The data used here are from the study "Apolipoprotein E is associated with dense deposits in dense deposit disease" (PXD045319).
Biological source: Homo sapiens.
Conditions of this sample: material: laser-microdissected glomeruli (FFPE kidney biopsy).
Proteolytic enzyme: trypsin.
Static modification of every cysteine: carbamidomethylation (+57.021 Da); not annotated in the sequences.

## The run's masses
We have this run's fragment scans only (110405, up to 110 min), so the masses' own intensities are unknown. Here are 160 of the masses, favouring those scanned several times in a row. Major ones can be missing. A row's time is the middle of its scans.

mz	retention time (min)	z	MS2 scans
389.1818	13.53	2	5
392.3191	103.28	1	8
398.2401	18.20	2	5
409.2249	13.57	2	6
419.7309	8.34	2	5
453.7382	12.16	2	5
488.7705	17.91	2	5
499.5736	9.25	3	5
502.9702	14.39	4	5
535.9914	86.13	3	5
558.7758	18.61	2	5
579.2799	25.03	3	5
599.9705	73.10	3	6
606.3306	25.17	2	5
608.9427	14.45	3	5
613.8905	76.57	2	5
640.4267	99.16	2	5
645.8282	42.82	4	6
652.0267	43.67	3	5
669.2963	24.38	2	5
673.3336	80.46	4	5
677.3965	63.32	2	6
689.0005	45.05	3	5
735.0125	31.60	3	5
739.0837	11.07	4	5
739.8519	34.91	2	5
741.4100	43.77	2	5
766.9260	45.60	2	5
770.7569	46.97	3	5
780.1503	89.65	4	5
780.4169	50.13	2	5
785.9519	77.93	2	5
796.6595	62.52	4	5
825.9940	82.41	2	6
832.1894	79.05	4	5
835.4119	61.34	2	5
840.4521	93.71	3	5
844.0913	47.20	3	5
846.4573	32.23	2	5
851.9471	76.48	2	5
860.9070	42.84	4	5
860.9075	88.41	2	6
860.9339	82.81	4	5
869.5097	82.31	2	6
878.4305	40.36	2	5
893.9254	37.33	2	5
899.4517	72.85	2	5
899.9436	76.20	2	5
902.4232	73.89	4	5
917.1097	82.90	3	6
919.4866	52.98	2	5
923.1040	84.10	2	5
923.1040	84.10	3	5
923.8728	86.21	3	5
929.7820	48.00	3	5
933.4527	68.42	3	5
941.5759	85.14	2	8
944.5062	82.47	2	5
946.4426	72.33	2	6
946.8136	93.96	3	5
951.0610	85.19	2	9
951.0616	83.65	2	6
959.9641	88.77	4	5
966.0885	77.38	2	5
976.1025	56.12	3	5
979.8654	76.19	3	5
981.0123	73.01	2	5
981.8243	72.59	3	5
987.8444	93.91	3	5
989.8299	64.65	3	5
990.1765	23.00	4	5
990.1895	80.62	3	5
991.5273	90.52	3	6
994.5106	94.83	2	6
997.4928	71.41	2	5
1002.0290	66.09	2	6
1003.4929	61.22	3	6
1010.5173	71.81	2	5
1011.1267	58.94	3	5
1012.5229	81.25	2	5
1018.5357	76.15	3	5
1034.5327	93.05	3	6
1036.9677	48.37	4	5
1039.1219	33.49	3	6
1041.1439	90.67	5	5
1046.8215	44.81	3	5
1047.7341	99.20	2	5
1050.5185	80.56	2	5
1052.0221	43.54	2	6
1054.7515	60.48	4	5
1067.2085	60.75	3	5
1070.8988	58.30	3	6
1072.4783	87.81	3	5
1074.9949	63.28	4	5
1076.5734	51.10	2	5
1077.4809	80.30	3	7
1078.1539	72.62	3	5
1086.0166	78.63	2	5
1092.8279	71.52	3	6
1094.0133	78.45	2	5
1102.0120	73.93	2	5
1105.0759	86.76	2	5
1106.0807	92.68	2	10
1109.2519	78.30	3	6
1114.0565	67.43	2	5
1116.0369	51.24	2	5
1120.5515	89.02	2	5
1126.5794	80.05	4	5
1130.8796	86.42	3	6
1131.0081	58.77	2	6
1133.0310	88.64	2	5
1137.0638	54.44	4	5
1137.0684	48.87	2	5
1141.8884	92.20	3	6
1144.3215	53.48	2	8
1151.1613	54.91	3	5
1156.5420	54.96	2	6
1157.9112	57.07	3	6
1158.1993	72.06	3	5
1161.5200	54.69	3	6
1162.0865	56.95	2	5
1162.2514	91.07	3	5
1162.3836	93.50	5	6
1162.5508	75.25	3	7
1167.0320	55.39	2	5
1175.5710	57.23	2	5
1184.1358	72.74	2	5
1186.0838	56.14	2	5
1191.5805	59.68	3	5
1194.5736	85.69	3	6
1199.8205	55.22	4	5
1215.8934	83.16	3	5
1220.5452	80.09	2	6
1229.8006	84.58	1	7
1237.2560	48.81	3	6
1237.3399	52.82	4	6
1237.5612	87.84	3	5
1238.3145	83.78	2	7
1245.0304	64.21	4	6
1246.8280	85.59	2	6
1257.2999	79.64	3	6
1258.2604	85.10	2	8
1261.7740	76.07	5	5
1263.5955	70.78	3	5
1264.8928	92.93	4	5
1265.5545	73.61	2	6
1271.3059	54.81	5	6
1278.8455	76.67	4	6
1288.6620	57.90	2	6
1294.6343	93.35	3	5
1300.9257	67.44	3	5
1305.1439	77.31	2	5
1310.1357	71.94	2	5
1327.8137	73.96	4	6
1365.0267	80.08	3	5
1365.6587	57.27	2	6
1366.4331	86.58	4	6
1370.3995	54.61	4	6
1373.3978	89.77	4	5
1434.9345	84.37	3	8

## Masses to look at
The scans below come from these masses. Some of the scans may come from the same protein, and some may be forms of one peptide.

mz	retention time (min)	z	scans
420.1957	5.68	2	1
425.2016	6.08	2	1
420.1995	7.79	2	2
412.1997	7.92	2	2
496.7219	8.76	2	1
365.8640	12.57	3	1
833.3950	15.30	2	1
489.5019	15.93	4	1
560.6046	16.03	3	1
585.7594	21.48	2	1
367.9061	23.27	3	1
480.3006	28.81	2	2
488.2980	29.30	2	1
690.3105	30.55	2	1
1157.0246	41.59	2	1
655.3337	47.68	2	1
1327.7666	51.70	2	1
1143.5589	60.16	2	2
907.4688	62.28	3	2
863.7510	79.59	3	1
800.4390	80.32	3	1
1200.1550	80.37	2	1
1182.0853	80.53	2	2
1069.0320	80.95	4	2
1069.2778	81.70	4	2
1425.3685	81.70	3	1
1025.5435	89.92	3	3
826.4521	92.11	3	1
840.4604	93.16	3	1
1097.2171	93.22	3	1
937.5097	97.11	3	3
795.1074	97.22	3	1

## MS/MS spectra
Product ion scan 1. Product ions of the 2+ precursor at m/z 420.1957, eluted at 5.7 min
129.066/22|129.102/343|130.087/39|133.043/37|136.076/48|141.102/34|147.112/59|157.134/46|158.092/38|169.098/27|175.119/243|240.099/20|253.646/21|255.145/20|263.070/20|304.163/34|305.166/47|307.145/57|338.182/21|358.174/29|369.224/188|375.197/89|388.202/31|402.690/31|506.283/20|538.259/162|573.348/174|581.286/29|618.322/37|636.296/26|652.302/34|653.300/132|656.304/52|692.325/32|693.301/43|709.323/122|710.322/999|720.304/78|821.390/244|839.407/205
Matched peaks: 175.119 y1, 369.224 y3, 506.283 y4, 253.646 y4^2+, 263.070 b2, 158.092 y1-NH3, 255.145 y2-NH3
Candidate: M[Oxidation]DAHPPR
Estimated confidence: 0.90
Probably mixed in: KGNYAER (2+), giving 304.163 y2, 375.197 y3, 538.259 y4, 652.302 y5, 709.323 y6

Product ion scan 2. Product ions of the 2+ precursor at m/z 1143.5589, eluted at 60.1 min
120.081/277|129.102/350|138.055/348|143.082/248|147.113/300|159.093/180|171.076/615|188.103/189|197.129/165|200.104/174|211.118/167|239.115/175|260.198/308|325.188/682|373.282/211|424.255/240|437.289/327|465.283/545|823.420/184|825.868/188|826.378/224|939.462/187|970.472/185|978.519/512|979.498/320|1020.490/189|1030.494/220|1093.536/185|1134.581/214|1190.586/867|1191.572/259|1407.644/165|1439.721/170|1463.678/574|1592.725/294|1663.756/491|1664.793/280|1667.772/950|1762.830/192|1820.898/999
Matched peaks: 147.113 y1, 978.519 y9, 1093.536 y10, 1190.586 y11, 1463.678 y14, 1592.725 y15, 1663.756 y16, 1762.830 y17, 200.104 b2, 823.420 b8, 129.102 y1-H2O, 325.188 internal-QPV, 424.255 internal-PVQV, 120.081 immonium F, 159.093 immonium W
Candidate: AQPVQVAEGSEPDGFWE[Methyl]ALGGK
Estimated confidence: 0.35

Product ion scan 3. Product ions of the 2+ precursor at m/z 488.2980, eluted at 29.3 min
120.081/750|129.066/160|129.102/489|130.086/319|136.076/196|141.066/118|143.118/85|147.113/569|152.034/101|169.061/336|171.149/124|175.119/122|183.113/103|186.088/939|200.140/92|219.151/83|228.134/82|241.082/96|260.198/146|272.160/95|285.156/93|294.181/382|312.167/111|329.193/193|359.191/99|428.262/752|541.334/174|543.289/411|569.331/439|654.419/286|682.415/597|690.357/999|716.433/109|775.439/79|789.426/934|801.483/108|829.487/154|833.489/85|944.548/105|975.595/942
Matched peaks: 147.113 y1, 294.181 y2, 833.489 y7, 272.160 b2, 359.191 b3, 569.331 b5, 682.415 b6, 829.487 b7, 129.102 y1-H2O, 130.086 y1-NH3, 541.334 a5, 654.419 a6, 801.483 a7, 975.595 precursor, 120.081 immonium F
Candidate: K[Methyl]ESPLLFK
Estimated confidence: 0.85
Close rivals: KE[Methyl]SPLLFK 0.05
The fragments leave the site open.

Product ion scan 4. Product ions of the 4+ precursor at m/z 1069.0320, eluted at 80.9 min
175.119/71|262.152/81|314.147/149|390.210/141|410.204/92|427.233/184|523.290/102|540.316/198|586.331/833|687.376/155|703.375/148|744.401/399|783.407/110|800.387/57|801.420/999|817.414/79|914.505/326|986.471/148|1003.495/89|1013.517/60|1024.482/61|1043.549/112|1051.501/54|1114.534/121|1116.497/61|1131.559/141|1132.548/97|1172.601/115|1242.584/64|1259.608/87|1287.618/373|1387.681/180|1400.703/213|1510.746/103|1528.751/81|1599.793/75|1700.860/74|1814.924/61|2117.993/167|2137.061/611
Matched peaks: 175.119 y1, 262.152 y2, 390.210 y3, 586.331 y5, 687.376 y6, 744.401 y7, 801.420 y8, 914.505 y9, 1043.549 y10, 1172.601 y11, 1287.618 y12, 1400.703 y13, 1528.751 y14, 1599.793 y15, 1700.860 y16, 314.147 b3, 427.233 b4, 540.316 b5, 703.375 b6, 817.414 b7, 1003.495 b8, 1131.559 b9, 1259.608 b11, 1387.681 b12, 2117.993 b19, 783.407 y8-H2O, 1510.746 y14-H2O, 410.204 b4-NH3, 523.290 b5-NH3, 986.471 b8-NH3, 1114.534 b9-NH3, 1242.584 b11-NH3, 2137.061 precursor^2+
Candidate: QGQIIYNWQGAQSTQDEVAASAILTAQLDEELGGTPVQSR
Estimated confidence: 0.99

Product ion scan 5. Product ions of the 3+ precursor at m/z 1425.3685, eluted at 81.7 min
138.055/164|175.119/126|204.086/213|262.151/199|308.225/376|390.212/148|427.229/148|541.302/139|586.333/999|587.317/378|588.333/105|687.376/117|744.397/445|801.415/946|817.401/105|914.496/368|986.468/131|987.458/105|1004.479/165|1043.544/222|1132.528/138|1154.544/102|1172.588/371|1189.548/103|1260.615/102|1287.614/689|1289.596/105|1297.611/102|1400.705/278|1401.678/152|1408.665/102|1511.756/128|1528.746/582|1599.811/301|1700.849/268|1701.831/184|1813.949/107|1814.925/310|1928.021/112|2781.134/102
Relative to scan 4, the neutral mass is about 0.98 Da heavier. The peaks in common include scan 4's y9, y10, y11, y12, y13, y14, y15 and y16. Moved by the same mass: scan 4's b8 to 1004.479, b9 to 1132.528, b11 to 1260.615.
Matched peaks: 175.119 y1, 262.151 y2, 390.212 y3, 586.333 y5, 687.376 y6, 744.397 y7, 801.415 y8, 914.496 y9, 1043.544 y10, 1172.588 y11, 1287.614 y12, 1400.705 y13, 1528.746 y14, 1599.811 y15, 1700.849 y16, 1813.949 y17, 427.229 b4, 1004.479 b8, 1132.528 b9, 1189.548 b10, 1260.615 b11, 1511.756 y14-NH3, 986.468 b8-H2O, 987.458 b8-NH3
Candidate: QGQIIYN[Deamidated]WQGAQSTQDEVAASAILTAQLDEELGGTPVQSR
Estimated confidence: 0.55
Close rivals: QGQ[Deamidated]IIYNWQGAQSTQDEVAASAILTAQLDEELGGTPVQSR 0.20
The fragments leave the site open.

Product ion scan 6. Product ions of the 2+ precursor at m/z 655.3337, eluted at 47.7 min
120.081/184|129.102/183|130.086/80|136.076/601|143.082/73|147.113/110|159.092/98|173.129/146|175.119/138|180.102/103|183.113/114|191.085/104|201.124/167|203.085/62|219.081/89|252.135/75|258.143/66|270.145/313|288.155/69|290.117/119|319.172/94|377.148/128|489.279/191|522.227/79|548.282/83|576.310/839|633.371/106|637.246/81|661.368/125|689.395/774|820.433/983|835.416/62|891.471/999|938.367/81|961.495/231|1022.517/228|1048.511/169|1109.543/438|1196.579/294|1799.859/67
Matched peaks: 175.119 y1, 319.172 y3, 489.279 y5, 576.310 y6, 689.395 y7, 820.433 y8, 891.471 y9, 1022.517 y10, 1109.543 y11, 1196.579 y12, 201.124 b2, 288.155 b3, 183.113 b2-H2O, 270.145 b3-H2O, 173.129 a2, 191.085 internal-SM-CO, 203.085 internal-MA, 219.081 internal-SM, 258.143 internal-ISG, 290.117 internal-SMA, 377.148 internal-SSMA
Candidate: LSSMAMISGLSGR
Estimated confidence: 0.99

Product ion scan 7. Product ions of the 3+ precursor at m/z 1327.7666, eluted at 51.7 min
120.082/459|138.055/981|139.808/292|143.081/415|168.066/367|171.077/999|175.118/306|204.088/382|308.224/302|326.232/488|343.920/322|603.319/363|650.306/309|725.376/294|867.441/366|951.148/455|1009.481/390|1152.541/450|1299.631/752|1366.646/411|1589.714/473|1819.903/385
Matched peaks: none made
Candidate: no reliable match

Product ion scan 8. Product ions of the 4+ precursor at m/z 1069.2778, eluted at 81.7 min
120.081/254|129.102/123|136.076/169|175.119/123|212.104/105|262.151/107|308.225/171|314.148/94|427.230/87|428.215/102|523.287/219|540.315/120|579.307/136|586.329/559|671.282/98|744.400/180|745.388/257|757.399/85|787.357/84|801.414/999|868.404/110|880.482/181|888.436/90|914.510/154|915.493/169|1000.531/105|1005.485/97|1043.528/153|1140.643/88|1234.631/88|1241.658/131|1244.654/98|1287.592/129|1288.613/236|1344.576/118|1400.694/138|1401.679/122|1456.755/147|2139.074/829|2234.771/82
Matched peaks: 175.119 y1, 262.151 y2, 586.329 y5, 744.400 y7, 801.414 y8, 914.510 y9, 1043.528 y10, 1400.694 y13, 314.148 b3, 427.230 b4, 540.315 b5, 2139.074 y21-H2O, 523.287 b5-NH3, 136.076 immonium Y
Candidate: QGQIIYNWQGAQSTQDEVAASAILTAQ[Deamidated]LDEELGGTPVQSR
Estimated confidence: 0.10
Close rivals: QGQIIYN[Deamidated]WQGAQSTQDEVAASAILTAQLDEELGGTPVQSR 0.10; QGQIIYNWQ[Deamidated]GAQSTQDEVAASAILTAQLDEELGGTPVQSR 0.05; QGQIIYNWQGAQ[Deamidated]STQDEVAASAILTAQLDEELGGTPVQSR 0.05
The fragments leave the site open.

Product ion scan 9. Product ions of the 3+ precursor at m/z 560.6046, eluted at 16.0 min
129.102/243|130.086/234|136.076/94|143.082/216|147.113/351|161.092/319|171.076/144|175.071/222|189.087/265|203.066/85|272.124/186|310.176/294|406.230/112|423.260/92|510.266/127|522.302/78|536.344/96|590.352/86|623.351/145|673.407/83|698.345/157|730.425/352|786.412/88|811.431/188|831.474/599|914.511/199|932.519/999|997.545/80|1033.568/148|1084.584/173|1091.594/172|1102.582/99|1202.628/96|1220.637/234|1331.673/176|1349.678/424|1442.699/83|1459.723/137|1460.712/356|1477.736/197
Matched peaks: 147.113 y1, 406.230 y4, 590.352 y6, 1091.594 y10, 1220.637 y11, 1349.678 y12, 1477.736 y13, 203.066 b2, 129.102 y1-H2O, 130.086 y1-NH3, 1202.628 y11-H2O, 1331.673 y12-H2O, 1459.723 y13-H2O, 1460.712 y13-NH3, 175.071 a2
Candidate: DSQEEEK[Methyl]TEALTSAK
Estimated confidence: 0.55
Close rivals: DSQEEE[Methyl]KTEALTSAK 0.15; DSQEEEKTE[Methyl]ALTSAK 0.15
The fragments leave the site open.

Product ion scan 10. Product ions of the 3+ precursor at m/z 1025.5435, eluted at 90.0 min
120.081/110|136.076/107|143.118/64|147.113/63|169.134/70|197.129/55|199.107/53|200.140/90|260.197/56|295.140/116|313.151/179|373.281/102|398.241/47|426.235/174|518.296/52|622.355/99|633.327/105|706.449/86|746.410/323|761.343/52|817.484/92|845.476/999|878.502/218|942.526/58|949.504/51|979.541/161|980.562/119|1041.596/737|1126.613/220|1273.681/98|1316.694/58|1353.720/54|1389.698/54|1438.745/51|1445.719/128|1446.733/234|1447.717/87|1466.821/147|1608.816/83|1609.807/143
Matched peaks: 147.113 y1, 260.197 y2, 373.281 y3, 706.449 y6, 878.502 y8, 979.541 y9, 1126.613 y10, 1273.681 y11, 1445.719 y13, 949.504 y25^3+, 518.296 b4, 633.327 b5, 746.410 b6, 845.476 b7, 942.526 b8, 1041.596 b9, 1466.821 b13, 817.484 a7, 169.134 internal-VP-CO, 197.129 internal-VP, 199.107 internal-PT, 295.140 internal-PTN-H2O, 313.151 internal-PTN, 426.235 internal-PTNL, 622.355 internal-PVPTNL, 120.081 immonium F, 136.076 immonium Y
Candidate: VEK[Methyl]FDLVPVPTNLYGDFFTGDAYVILK
Estimated confidence: 0.65
Close rivals: VE[Methyl]KFDLVPVPTNLYGDFFTGDAYVILK 0.15
The fragments leave the site open.

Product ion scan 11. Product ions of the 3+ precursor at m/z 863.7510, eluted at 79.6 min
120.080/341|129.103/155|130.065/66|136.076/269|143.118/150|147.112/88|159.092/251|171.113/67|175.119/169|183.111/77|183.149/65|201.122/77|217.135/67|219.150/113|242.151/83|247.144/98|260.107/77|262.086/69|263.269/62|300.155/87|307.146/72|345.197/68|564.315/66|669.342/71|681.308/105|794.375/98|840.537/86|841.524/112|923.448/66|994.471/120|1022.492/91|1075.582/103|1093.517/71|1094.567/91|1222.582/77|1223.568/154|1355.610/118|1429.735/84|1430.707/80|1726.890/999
Matched peaks: 147.112 y1, 307.146 y2, 681.308 y5, 794.375 y6, 923.448 y7, 994.471 y8, 1093.517 y9, 1222.582 y10, 1022.492 y17^2+, 247.144 b2, 1094.567 b10, 129.103 y1-H2O, 219.150 a2, 300.155 internal-ELG, 120.080 immonium F, 136.076 immonium Y, 159.092 immonium W
Candidate: FVELGLSNYASWEVAEICTLCK
Estimated confidence: 0.99

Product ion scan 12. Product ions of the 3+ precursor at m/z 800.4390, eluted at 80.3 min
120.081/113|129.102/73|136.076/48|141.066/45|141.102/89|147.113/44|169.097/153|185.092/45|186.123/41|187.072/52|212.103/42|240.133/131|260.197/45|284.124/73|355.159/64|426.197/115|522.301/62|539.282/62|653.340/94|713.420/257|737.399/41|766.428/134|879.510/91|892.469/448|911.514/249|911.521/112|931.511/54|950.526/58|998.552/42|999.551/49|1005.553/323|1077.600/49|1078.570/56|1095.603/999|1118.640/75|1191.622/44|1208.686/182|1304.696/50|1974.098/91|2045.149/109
Matched peaks: 147.113 y1, 260.197 y2, 713.420 y6, 911.521 y8, 998.552 y9, 1095.603 y10, 1208.686 y11, 1974.098 y18, 2045.149 y19, 187.072 b2, 284.124 b3, 355.159 b4, 426.197 b5, 539.282 b6, 1191.622 b12, 1304.696 b13, 892.469 b18^2+, 129.102 y1-H2O, 1077.600 y10-H2O, 1078.570 y10-NH3, 141.102 internal-PA-CO, 169.097 internal-PA, 185.092 internal-PS, 212.103 internal-PN, 240.133 internal-PAA, 999.551 y9 isotope
Candidate: ADPAALMASLHLLPSPTPNLEIK
Estimated confidence: 0.99

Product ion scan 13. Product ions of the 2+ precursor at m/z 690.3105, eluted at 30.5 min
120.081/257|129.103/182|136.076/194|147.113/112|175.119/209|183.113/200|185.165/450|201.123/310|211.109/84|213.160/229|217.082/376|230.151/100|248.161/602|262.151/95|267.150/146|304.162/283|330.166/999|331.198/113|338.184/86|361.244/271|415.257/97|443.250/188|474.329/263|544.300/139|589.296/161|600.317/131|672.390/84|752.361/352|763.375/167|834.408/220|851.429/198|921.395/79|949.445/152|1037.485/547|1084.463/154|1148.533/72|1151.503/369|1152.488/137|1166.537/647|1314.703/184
Matched peaks: 175.119 y1, 338.184 y2, 600.317 y4, 763.375 y5, 834.408 y6, 949.445 y7, 1151.503 y9, 211.109 b2-H2O, 201.123 a2, 136.076 immonium Y
Candidate: EVDSDAYYVYR
Estimated confidence: 0.99
Probably mixed in: LVEGEVYAVDER (2+), giving 213.160 b2, 304.162 y2, 589.296 y5, 752.361 y6, 851.429 y7, 1037.485 y9, 1166.537 y10

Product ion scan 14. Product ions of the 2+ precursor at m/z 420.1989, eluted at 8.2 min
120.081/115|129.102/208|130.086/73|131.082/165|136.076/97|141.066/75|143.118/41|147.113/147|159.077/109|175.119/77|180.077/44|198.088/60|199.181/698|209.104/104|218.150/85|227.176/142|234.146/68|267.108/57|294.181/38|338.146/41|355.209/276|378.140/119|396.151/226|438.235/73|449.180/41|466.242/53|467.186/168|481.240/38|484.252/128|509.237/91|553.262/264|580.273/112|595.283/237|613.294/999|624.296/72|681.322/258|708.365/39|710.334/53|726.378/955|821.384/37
Matched peaks: 147.113 y1, 355.209 y3, 484.252 y4, 613.294 y5, 129.102 y1-H2O, 130.086 y1-NH3, 466.242 y4-H2O, 595.283 y5-H2O, 338.146 internal-EAH, 467.186 internal-EEAH
Candidate: EPEEAHK
Estimated confidence: 0.99

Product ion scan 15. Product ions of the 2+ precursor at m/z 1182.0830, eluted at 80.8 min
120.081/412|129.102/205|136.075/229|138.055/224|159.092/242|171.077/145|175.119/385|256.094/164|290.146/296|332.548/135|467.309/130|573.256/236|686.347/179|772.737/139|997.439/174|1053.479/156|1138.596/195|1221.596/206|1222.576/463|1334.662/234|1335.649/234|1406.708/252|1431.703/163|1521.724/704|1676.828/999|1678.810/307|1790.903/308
Matched peaks: 175.119 y1, 290.146 y2, 1222.576 y10, 1335.649 y11, 1406.708 y12, 1521.724 y13, 1790.903 y16, 573.256 b5, 686.347 b6, 256.094 b3-H2O, 136.075 immonium Y, 159.092 immonium W
Candidate: GSELWLGVDALGLNIYEQN[Deamidated]DR
Estimated confidence: 0.70
Close rivals: GSELWLGVDALGLN[Deamidated]IYEQNDR 0.10; GSELWLGVDALGLNIYEQ[Deamidated]NDR 0.05
The fragments leave the site open.

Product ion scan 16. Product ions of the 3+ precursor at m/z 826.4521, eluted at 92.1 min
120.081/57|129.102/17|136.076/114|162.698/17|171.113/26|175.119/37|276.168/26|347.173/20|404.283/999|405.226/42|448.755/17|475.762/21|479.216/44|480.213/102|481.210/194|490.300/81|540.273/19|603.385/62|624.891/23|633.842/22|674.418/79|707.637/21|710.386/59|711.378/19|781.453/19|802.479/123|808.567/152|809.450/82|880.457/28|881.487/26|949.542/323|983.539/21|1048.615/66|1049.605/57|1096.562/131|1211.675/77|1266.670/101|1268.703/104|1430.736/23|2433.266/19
Matched peaks: 175.119 y1, 276.168 y2, 490.300 y4, 603.385 y5, 674.418 y6, 802.479 y7, 949.542 y8, 1048.615 y9, 1211.675 y10, 1268.703 y11, 710.386 b6, 809.450 b7, 405.226 b7^2+, 1096.562 b10, 1266.670 b12, 633.842 b12^2+, 540.273 b10-NH3^2+, 781.453 a7, 171.113 internal-VA, 347.173 internal-FQA, 120.081 immonium F, 136.076 immonium Y
Candidate: LRDPEVVASELGYVFQAITLTR
Estimated confidence: 0.99

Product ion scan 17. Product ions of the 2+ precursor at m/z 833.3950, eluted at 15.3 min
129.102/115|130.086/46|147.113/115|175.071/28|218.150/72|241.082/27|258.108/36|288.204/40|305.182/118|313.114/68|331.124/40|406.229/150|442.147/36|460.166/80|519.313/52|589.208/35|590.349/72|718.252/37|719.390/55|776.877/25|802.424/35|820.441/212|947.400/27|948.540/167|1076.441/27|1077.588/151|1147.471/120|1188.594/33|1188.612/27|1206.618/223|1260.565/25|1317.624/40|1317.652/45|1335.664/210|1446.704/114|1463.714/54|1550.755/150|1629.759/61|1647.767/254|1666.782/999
Matched peaks: 147.113 y1, 218.150 y2, 305.182 y3, 406.229 y4, 519.313 y5, 590.349 y6, 719.390 y7, 820.441 y8, 948.540 y9, 1077.588 y10, 1206.618 y11, 1335.664 y12, 1463.714 y13, 1550.755 y14, 331.124 b3, 460.166 b4, 589.208 b5, 718.252 b6, 947.400 b8, 1076.441 b9, 1147.471 b10, 1260.565 b11, 129.102 y1-H2O, 130.086 y1-NH3, 802.424 y8-H2O, 1188.612 y11-H2O, 1317.652 y12-H2O, 1446.704 y13-NH3, 313.114 b3-H2O, 175.071 a2, 258.108 internal-QE
Candidate: DSQEEEKTEALTSAK
Estimated confidence: 0.99

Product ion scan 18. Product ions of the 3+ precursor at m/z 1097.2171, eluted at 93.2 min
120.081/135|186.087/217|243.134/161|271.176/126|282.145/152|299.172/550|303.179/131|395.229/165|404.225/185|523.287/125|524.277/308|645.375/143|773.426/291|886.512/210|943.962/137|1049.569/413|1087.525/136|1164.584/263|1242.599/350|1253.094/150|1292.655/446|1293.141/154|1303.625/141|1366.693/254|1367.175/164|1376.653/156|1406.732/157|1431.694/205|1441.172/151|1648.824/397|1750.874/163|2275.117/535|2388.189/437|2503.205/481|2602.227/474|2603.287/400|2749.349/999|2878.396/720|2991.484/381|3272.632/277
Matched peaks: 303.179 y3, 404.225 y4, 645.375 y6, 773.426 y7, 886.512 y8, 1049.569 y9, 1164.584 y10, 1292.655 y11, 1648.824 y14, 943.962 y16^2+, 1087.525 y19^2+, 2275.117 y20, 2388.189 y21, 2503.205 y22, 2602.227 y23, 2749.349 y24, 2878.396 y25, 2991.484 y26, 186.087 b2, 299.172 b3, 1293.141 y23-NH3^2+, 282.145 b3-NH3, 395.229 b4-NH3, 523.287 b5-H2O, 524.277 b5-NH3, 271.176 a3, 243.134 internal-LE, 120.081 immonium F
Candidate: QGLLEFVDITATN[Deamidated]HTNEIQDYLQQLTGAR
Estimated confidence: 0.85
Close rivals: QGLLEFVDITATNHTN[Deamidated]EIQDYLQQLTGAR 0.05
The fragments leave the site open.

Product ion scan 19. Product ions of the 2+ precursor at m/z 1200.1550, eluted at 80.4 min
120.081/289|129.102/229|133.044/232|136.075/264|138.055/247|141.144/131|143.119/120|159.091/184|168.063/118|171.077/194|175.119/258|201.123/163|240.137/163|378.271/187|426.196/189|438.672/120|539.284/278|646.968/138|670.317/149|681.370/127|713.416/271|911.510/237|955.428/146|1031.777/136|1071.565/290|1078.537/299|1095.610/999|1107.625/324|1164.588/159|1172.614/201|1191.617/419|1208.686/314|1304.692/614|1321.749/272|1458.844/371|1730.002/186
The same neutral mass as scan 12, in a different charge state and at about the same time. Recurring here: scan 12's b5, b6, b12, b13, y6, y8, y10 and y11.
Matched peaks: 713.416 y6, 911.510 y8, 1095.610 y10, 1208.686 y11, 1321.749 y12, 1458.844 y13, 1730.002 y16, 426.196 b5, 539.284 b6, 670.317 b7, 1078.537 b11, 1191.617 b12, 1304.692 b13, 129.102 y1-H2O, 201.123 internal-SL
Candidate: ADPAALMASLHLLPSPTPNLEIK
Estimated confidence: 0.90

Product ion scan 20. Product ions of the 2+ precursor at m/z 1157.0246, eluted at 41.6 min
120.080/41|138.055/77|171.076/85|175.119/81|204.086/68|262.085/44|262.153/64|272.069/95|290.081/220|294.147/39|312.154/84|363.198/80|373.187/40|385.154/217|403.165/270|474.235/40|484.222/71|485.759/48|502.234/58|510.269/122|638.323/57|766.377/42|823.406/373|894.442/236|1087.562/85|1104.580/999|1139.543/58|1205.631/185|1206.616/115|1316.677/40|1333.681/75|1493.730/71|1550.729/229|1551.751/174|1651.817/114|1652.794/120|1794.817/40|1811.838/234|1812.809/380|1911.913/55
Matched peaks: 175.119 y1, 262.153 y2, 363.198 y3, 510.269 y4, 638.323 y5, 766.377 y6, 823.406 y7, 894.442 y8, 1104.580 y10, 1205.631 y11, 1333.681 y12, 1493.730 y13, 1550.729 y14, 1651.817 y15, 1811.838 y16, 290.081 b2, 403.165 b3, 502.234 b4, 1087.562 y10-NH3, 1316.677 y12-NH3, 1794.817 y16-NH3, 272.069 b2-H2O, 385.154 b3-H2O, 484.222 b4-H2O, 262.085 a2, 474.235 a4, 120.080 immonium F
Candidate: ECLVCTGCQTPLAGQQFTSR
Estimated confidence: 0.99

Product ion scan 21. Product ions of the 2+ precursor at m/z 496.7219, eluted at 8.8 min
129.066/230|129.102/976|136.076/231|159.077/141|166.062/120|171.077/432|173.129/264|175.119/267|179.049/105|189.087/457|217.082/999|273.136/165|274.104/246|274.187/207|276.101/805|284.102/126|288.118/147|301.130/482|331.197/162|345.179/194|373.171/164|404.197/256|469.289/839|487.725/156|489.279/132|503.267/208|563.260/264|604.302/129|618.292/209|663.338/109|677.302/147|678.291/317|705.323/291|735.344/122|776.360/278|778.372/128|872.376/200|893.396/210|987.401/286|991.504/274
Matched peaks: 179.049 y1, 276.101 y2, 404.197 y3, 503.267 y4, 618.292 y5, 705.323 y6, 776.360 y7, 217.082 b2, 288.118 b3, 189.087 a2, 274.104 internal-DAS, 373.171 internal-ASDV
Candidate: TDASDVKPC
Estimated confidence: 0.99

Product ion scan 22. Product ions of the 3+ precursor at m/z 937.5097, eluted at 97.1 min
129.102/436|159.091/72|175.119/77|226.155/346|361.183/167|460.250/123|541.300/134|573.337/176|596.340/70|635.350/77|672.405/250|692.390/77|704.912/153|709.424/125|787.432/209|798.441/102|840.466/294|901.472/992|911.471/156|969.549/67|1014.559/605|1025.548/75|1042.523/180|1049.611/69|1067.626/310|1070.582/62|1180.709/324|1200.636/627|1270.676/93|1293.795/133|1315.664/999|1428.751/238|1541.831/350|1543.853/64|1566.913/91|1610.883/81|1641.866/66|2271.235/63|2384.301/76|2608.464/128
Matched peaks: 175.119 y1, 361.183 y3, 460.250 y4, 573.337 y5, 672.405 y6, 787.432 y7, 901.472 y8, 1014.559 y9, 1200.636 y10, 1315.664 y11, 1428.751 y12, 1541.831 y13, 2608.464 y22, 541.300 b5, 1042.523 b9, 635.350 b11^2+, 1610.883 b14, 226.155 internal-PK, 596.340 internal-PKLQE, 709.424 internal-PKLQEL, 159.091 immonium W
Candidate: SDPKLQELMKVLIDWINDVLVGER
Estimated confidence: 0.99

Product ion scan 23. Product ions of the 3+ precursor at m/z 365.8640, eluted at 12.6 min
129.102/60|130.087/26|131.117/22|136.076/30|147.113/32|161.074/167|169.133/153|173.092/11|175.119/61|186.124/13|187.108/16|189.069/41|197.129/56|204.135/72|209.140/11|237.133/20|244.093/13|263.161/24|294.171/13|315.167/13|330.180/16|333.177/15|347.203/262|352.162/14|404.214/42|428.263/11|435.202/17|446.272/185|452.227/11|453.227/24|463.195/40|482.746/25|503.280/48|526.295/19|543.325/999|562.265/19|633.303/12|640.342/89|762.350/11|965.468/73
Matched peaks: 147.113 y1, 204.135 y2, 333.177 y3, 404.214 y4, 503.280 y5, 640.342 y6, 129.102 y1-H2O, 130.087 y1-NH3, 186.124 y2-H2O, 187.108 y2-NH3, 315.167 y3-H2O, 965.468 y9-NH3, 482.746 y9-H2O^2+
Candidate: LQDVHVAEGK
Estimated confidence: 0.99

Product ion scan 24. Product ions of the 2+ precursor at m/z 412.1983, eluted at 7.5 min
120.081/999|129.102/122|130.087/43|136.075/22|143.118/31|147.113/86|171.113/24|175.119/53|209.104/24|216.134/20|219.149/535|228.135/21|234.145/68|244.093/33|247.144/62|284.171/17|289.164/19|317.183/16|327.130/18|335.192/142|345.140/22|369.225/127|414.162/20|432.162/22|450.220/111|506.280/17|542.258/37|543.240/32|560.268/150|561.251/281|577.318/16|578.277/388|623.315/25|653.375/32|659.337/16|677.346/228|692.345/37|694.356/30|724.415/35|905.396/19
Compared with scan 1, this peptide measures about 15.99 Da lighter. Recurring here: scan 1's y1, y3 and y4.
Matched peaks: 175.119 y1, 369.225 y3, 506.280 y4, 577.318 y5, 289.164 y5^2+, 692.345 y6
Candidate: MDAHPPR
Estimated confidence: 0.90
Probably mixed in: FVQDTSK (2+), giving 147.113 y1, 234.145 y2, 247.144 b2, 335.192 y3, 450.220 y4, 578.277 y5, 677.346 y6

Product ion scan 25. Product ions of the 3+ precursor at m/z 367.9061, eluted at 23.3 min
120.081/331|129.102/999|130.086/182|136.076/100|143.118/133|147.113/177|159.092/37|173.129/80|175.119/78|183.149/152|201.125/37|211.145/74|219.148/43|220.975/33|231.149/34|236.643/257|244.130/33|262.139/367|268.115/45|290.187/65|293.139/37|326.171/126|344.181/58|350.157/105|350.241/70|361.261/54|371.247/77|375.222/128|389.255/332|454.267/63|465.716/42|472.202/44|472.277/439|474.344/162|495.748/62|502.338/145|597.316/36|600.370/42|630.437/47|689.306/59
Matched peaks: 147.113 y1, 262.139 y2, 375.222 y3, 472.277 y4, 236.643 y4^2+, 600.370 y5, 290.187 b2, 389.255 b3, 502.338 b4, 630.437 b5, 129.102 y1-H2O, 130.086 y1-NH3, 244.130 y2-H2O, 454.267 y4-H2O, 371.247 b3-H2O, 361.261 a3, 474.344 a4, 183.149 internal-PI-CO, 211.145 internal-PI, 326.171 internal-PID, 120.081 immonium F
Candidate: K[Methyl]FVIKPIDK
Estimated confidence: 0.90

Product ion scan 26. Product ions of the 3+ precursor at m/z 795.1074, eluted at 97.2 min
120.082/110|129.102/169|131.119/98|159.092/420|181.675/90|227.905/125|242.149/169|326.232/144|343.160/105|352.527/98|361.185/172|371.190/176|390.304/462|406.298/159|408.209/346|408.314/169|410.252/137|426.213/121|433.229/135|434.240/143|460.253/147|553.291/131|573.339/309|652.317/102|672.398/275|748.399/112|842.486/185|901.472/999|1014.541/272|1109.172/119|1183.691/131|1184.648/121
Against scan 22, this peptide measures about 427.21 Da lighter. Recurring here: scan 22's y3, y4, y5, y6, y8 and y9. Shifted by that mass: scan 22's b14 to 1183.691 (b10 here).
Matched peaks: 361.185 y3, 460.253 y4, 573.339 y5, 672.398 y6, 901.472 y8, 1014.541 y9, 242.149 b2, 371.190 b3, 842.486 b7, 1183.691 b10, 343.160 internal-IND, 159.092 immonium W
Candidate: LQELMKVLIDWINDVLVGER
Estimated confidence: 0.99

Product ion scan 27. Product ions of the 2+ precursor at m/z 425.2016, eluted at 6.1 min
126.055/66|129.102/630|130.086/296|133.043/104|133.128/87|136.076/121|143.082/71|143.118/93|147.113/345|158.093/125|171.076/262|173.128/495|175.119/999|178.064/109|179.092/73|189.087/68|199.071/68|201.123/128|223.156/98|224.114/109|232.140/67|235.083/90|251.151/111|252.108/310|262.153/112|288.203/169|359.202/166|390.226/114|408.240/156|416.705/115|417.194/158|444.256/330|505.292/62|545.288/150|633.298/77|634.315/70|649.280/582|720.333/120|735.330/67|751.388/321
Matched peaks: 175.119 y1, 649.280 y5, 201.123 b2, 417.194 b4, 158.093 y1-NH3, 173.128 a2
Candidate: TVSEEER
Estimated confidence: 0.55

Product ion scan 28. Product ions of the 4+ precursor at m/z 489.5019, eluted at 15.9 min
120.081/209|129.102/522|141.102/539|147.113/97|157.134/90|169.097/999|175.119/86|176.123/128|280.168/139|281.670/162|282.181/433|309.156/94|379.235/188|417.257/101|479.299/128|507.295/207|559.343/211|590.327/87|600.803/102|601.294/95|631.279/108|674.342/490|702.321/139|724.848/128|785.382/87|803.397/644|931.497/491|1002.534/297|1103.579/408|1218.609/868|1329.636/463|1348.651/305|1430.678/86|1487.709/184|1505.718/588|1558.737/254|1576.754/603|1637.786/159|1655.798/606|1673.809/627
Matched peaks: none made
Candidate: unidentified

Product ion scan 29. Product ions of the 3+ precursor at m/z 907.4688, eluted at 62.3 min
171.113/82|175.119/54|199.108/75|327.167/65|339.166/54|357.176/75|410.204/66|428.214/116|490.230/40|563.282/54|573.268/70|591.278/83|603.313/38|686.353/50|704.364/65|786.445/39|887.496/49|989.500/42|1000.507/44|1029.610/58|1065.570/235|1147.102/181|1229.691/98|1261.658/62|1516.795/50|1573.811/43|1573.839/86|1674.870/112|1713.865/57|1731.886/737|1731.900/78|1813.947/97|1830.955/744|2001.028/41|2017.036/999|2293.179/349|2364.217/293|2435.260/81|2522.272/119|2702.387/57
Matched peaks: 175.119 y1, 786.445 y7, 887.496 y8, 1029.610 y9, 1229.691 y11, 1516.795 y14, 1573.811 y15, 1674.870 y16, 1731.886 y17, 1830.955 y18, 2017.036 y19, 1065.570 y20^2+, 2293.179 y21, 1147.102 y21^2+, 2364.217 y22, 2435.260 y23, 2522.272 y24, 1261.658 y24^2+, 199.108 b2, 357.176 b4, 428.214 b5, 591.278 b6, 704.364 b7, 989.500 b9, 1713.865 y17-H2O, 1813.947 y18-NH3, 1000.507 y19-NH3^2+, 339.166 b4-H2O, 410.204 b5-H2O, 573.268 b6-H2O, 686.353 b7-H2O, 171.113 a2, 563.282 a6, 327.167 internal-PSAA, 490.230 internal-PSAAY, 603.313 internal-PSAAYL
Candidate: TPSAAYLWVGTGASEAEK[Methyl]TGAQELLR
Estimated confidence: 0.90

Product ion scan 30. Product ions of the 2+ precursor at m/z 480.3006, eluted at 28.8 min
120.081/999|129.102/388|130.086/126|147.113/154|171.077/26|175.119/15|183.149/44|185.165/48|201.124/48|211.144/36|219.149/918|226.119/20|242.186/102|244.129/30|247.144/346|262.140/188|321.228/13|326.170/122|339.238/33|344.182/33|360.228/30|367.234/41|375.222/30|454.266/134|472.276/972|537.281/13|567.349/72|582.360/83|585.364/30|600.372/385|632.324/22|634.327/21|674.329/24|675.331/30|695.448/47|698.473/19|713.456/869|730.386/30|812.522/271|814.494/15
Compared with scan 25, the neutral mass is about 142.11 Da lighter. Shared peaks include scan 25's y1, y2, y3, y4 and y5. Shifted by that mass: scan 25's b3 to 247.144 (b2 here), b4 to 360.228 (b3 here).
Matched peaks: 147.113 y1, 262.140 y2, 375.222 y3, 472.276 y4, 600.372 y5, 713.456 y6, 812.522 y7, 247.144 b2, 360.228 b3, 129.102 y1-H2O, 130.086 y1-NH3, 244.129 y2-H2O, 454.266 y4-H2O, 582.360 y5-H2O, 695.448 y6-H2O, 219.149 a2, 183.149 internal-PI-CO, 211.144 internal-PI, 242.186 internal-IK, 326.170 internal-PID, 339.238 internal-IKP, 120.081 immonium F
Candidate: FVIKPIDK
Estimated confidence: 0.99

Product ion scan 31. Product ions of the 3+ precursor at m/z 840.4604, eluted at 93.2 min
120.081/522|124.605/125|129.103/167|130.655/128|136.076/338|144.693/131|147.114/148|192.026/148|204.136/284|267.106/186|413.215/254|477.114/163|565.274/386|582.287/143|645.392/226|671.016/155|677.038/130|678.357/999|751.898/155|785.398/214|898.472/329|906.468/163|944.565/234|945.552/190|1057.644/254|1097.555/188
Matched peaks: 147.114 y1, 204.136 y2, 645.392 y6, 944.565 y8, 1057.644 y9, 267.106 b2, 565.274 b5, 678.357 b6, 582.287 b10^2+, 129.103 y1-H2O
Candidate: HEANLLPMKEDLALWLTNLLGK
Estimated confidence: 0.90

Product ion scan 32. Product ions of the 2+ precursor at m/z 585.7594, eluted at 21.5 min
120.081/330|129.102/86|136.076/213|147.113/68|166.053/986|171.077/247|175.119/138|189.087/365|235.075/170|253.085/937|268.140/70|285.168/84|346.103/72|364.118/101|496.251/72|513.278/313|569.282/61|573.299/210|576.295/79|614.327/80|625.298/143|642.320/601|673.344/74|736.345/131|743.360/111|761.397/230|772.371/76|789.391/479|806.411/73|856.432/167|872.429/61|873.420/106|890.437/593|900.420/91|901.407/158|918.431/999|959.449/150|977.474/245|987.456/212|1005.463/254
Matched peaks: 166.053 y1, 253.085 y2, 285.168 b2, 513.278 b4, 642.320 b5, 789.391 b6, 918.431 b7, 1005.463 b8, 189.087 y2-CH4SO, 235.075 y2-H2O, 364.118 y3-H2O, 268.140 b2-NH3, 496.251 b4-NH3, 625.298 b5-NH3, 900.420 b7-H2O, 901.407 b7-NH3, 987.456 b8-H2O, 614.327 a5, 761.397 a6, 890.437 a7, 977.474 a8, 120.081 immonium F
Candidate: QRIDEFESM[Oxidation]
Estimated confidence: 0.99

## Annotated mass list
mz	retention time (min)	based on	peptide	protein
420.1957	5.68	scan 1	M[Oxidation]DAHPPR	GSN
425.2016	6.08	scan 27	TVSEEER (uncertain)	MYLK, if the peptide is right
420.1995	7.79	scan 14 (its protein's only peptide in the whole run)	EPEEAHK	NOL9 (rests on one peptide)
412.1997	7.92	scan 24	MDAHPPR	GSN
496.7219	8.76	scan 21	TDASDVKPC	APOH
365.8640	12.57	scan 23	LQDVHVAEGK	MYLK
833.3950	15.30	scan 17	DSQEEEKTEALTSAK	GSN
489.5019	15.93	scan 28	unknown	-
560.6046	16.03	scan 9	DSQEEEK[Methyl]TEALTSAK (site uncertain)	GSN
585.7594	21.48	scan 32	QRIDEFESM[Oxidation]	MSN (or a close relative)
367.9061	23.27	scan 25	K[Methyl]FVIKPIDK	MSN (or a close relative)
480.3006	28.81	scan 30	FVIKPIDK	MSN (or a close relative)
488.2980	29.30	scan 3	K[Methyl]ESPLLFK (site uncertain)	MSN
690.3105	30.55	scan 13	EVDSDAYYVYR	PDGFRB
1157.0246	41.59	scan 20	ECLVCTGCQTPLAGQQFTSR	FHL3
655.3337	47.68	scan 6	LSSMAMISGLSGR	MYLK
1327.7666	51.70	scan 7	unknown	-
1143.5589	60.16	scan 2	AQPVQVAEGSEPDGFWE[Methyl]ALGGK (only a guess)	GSN, if the peptide is right
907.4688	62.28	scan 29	TPSAAYLWVGTGASEAEK[Methyl]TGAQELLR	GSN
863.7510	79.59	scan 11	FVELGLSNYASWEVAEICTLCK	AKR7A2
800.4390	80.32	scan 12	ADPAALMASLHLLPSPTPNLEIK	ALDH1A2
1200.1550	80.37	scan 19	ADPAALMASLHLLPSPTPNLEIK	ALDH1A2
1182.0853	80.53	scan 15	GSELWLGVDALGLNIYEQN[Deamidated]DR (site uncertain)	MSN
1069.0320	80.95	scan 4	QGQIIYNWQGAQSTQDEVAASAILTAQLDEELGGTPVQSR	GSN
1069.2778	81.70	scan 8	QGQIIYNWQGAQSTQDEVAASAILTAQ[Deamidated]LDEELGGTPVQSR (only a guess)	GSN, if the peptide is right
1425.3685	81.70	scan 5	QGQIIYN[Deamidated]WQGAQSTQDEVAASAILTAQLDEELGGTPVQSR (uncertain)	GSN, if the peptide is right
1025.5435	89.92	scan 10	VEK[Methyl]FDLVPVPTNLYGDFFTGDAYVILK (site uncertain)	GSN
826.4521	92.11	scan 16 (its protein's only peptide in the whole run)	LRDPEVVASELGYVFQAITLTR	UROD (rests on one peptide)
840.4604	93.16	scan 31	HEANLLPMKEDLALWLTNLLGK	GAS2
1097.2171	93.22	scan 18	QGLLEFVDITATN[Deamidated]HTNEIQDYLQQLTGAR (site uncertain)	GLRX
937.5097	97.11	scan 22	SDPKLQELMKVLIDWINDVLVGER	PARVA
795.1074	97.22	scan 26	LQELMKVLIDWINDVLVGER	PARVA

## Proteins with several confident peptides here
- Scans 1, 4, 9, 10, 17, 24 and 29: 5 peptides of Gelsolin (GSN, P06396). These scans cover residues 73-99, 486-525, 598-623, 662-668 and 714-728 of its 782 residues. Scans 2, 5 and 8 may belong here too.
- Scans 3, 15, 25, 30 and 32: 5 peptides of Moesin (MSN, P26038). These scans cover residues 72-79, 213-233, 254-262 and 569-577 of its 577 residues. 3 of the peptides could also come from a close relative.
- Scans 6 and 23: 2 peptides of Myosin light chain kinase, smooth muscle (MYLK, Q15746). These scans cover residues 1104-1113 and 1758-1770 of its 1914 residues. Scan 27 may belong here too.
- Scans 22 and 26: 2 peptides of Alpha-parvin (PARVA, Q9NVD7). These scans cover residues 90-113 of its 372 residues.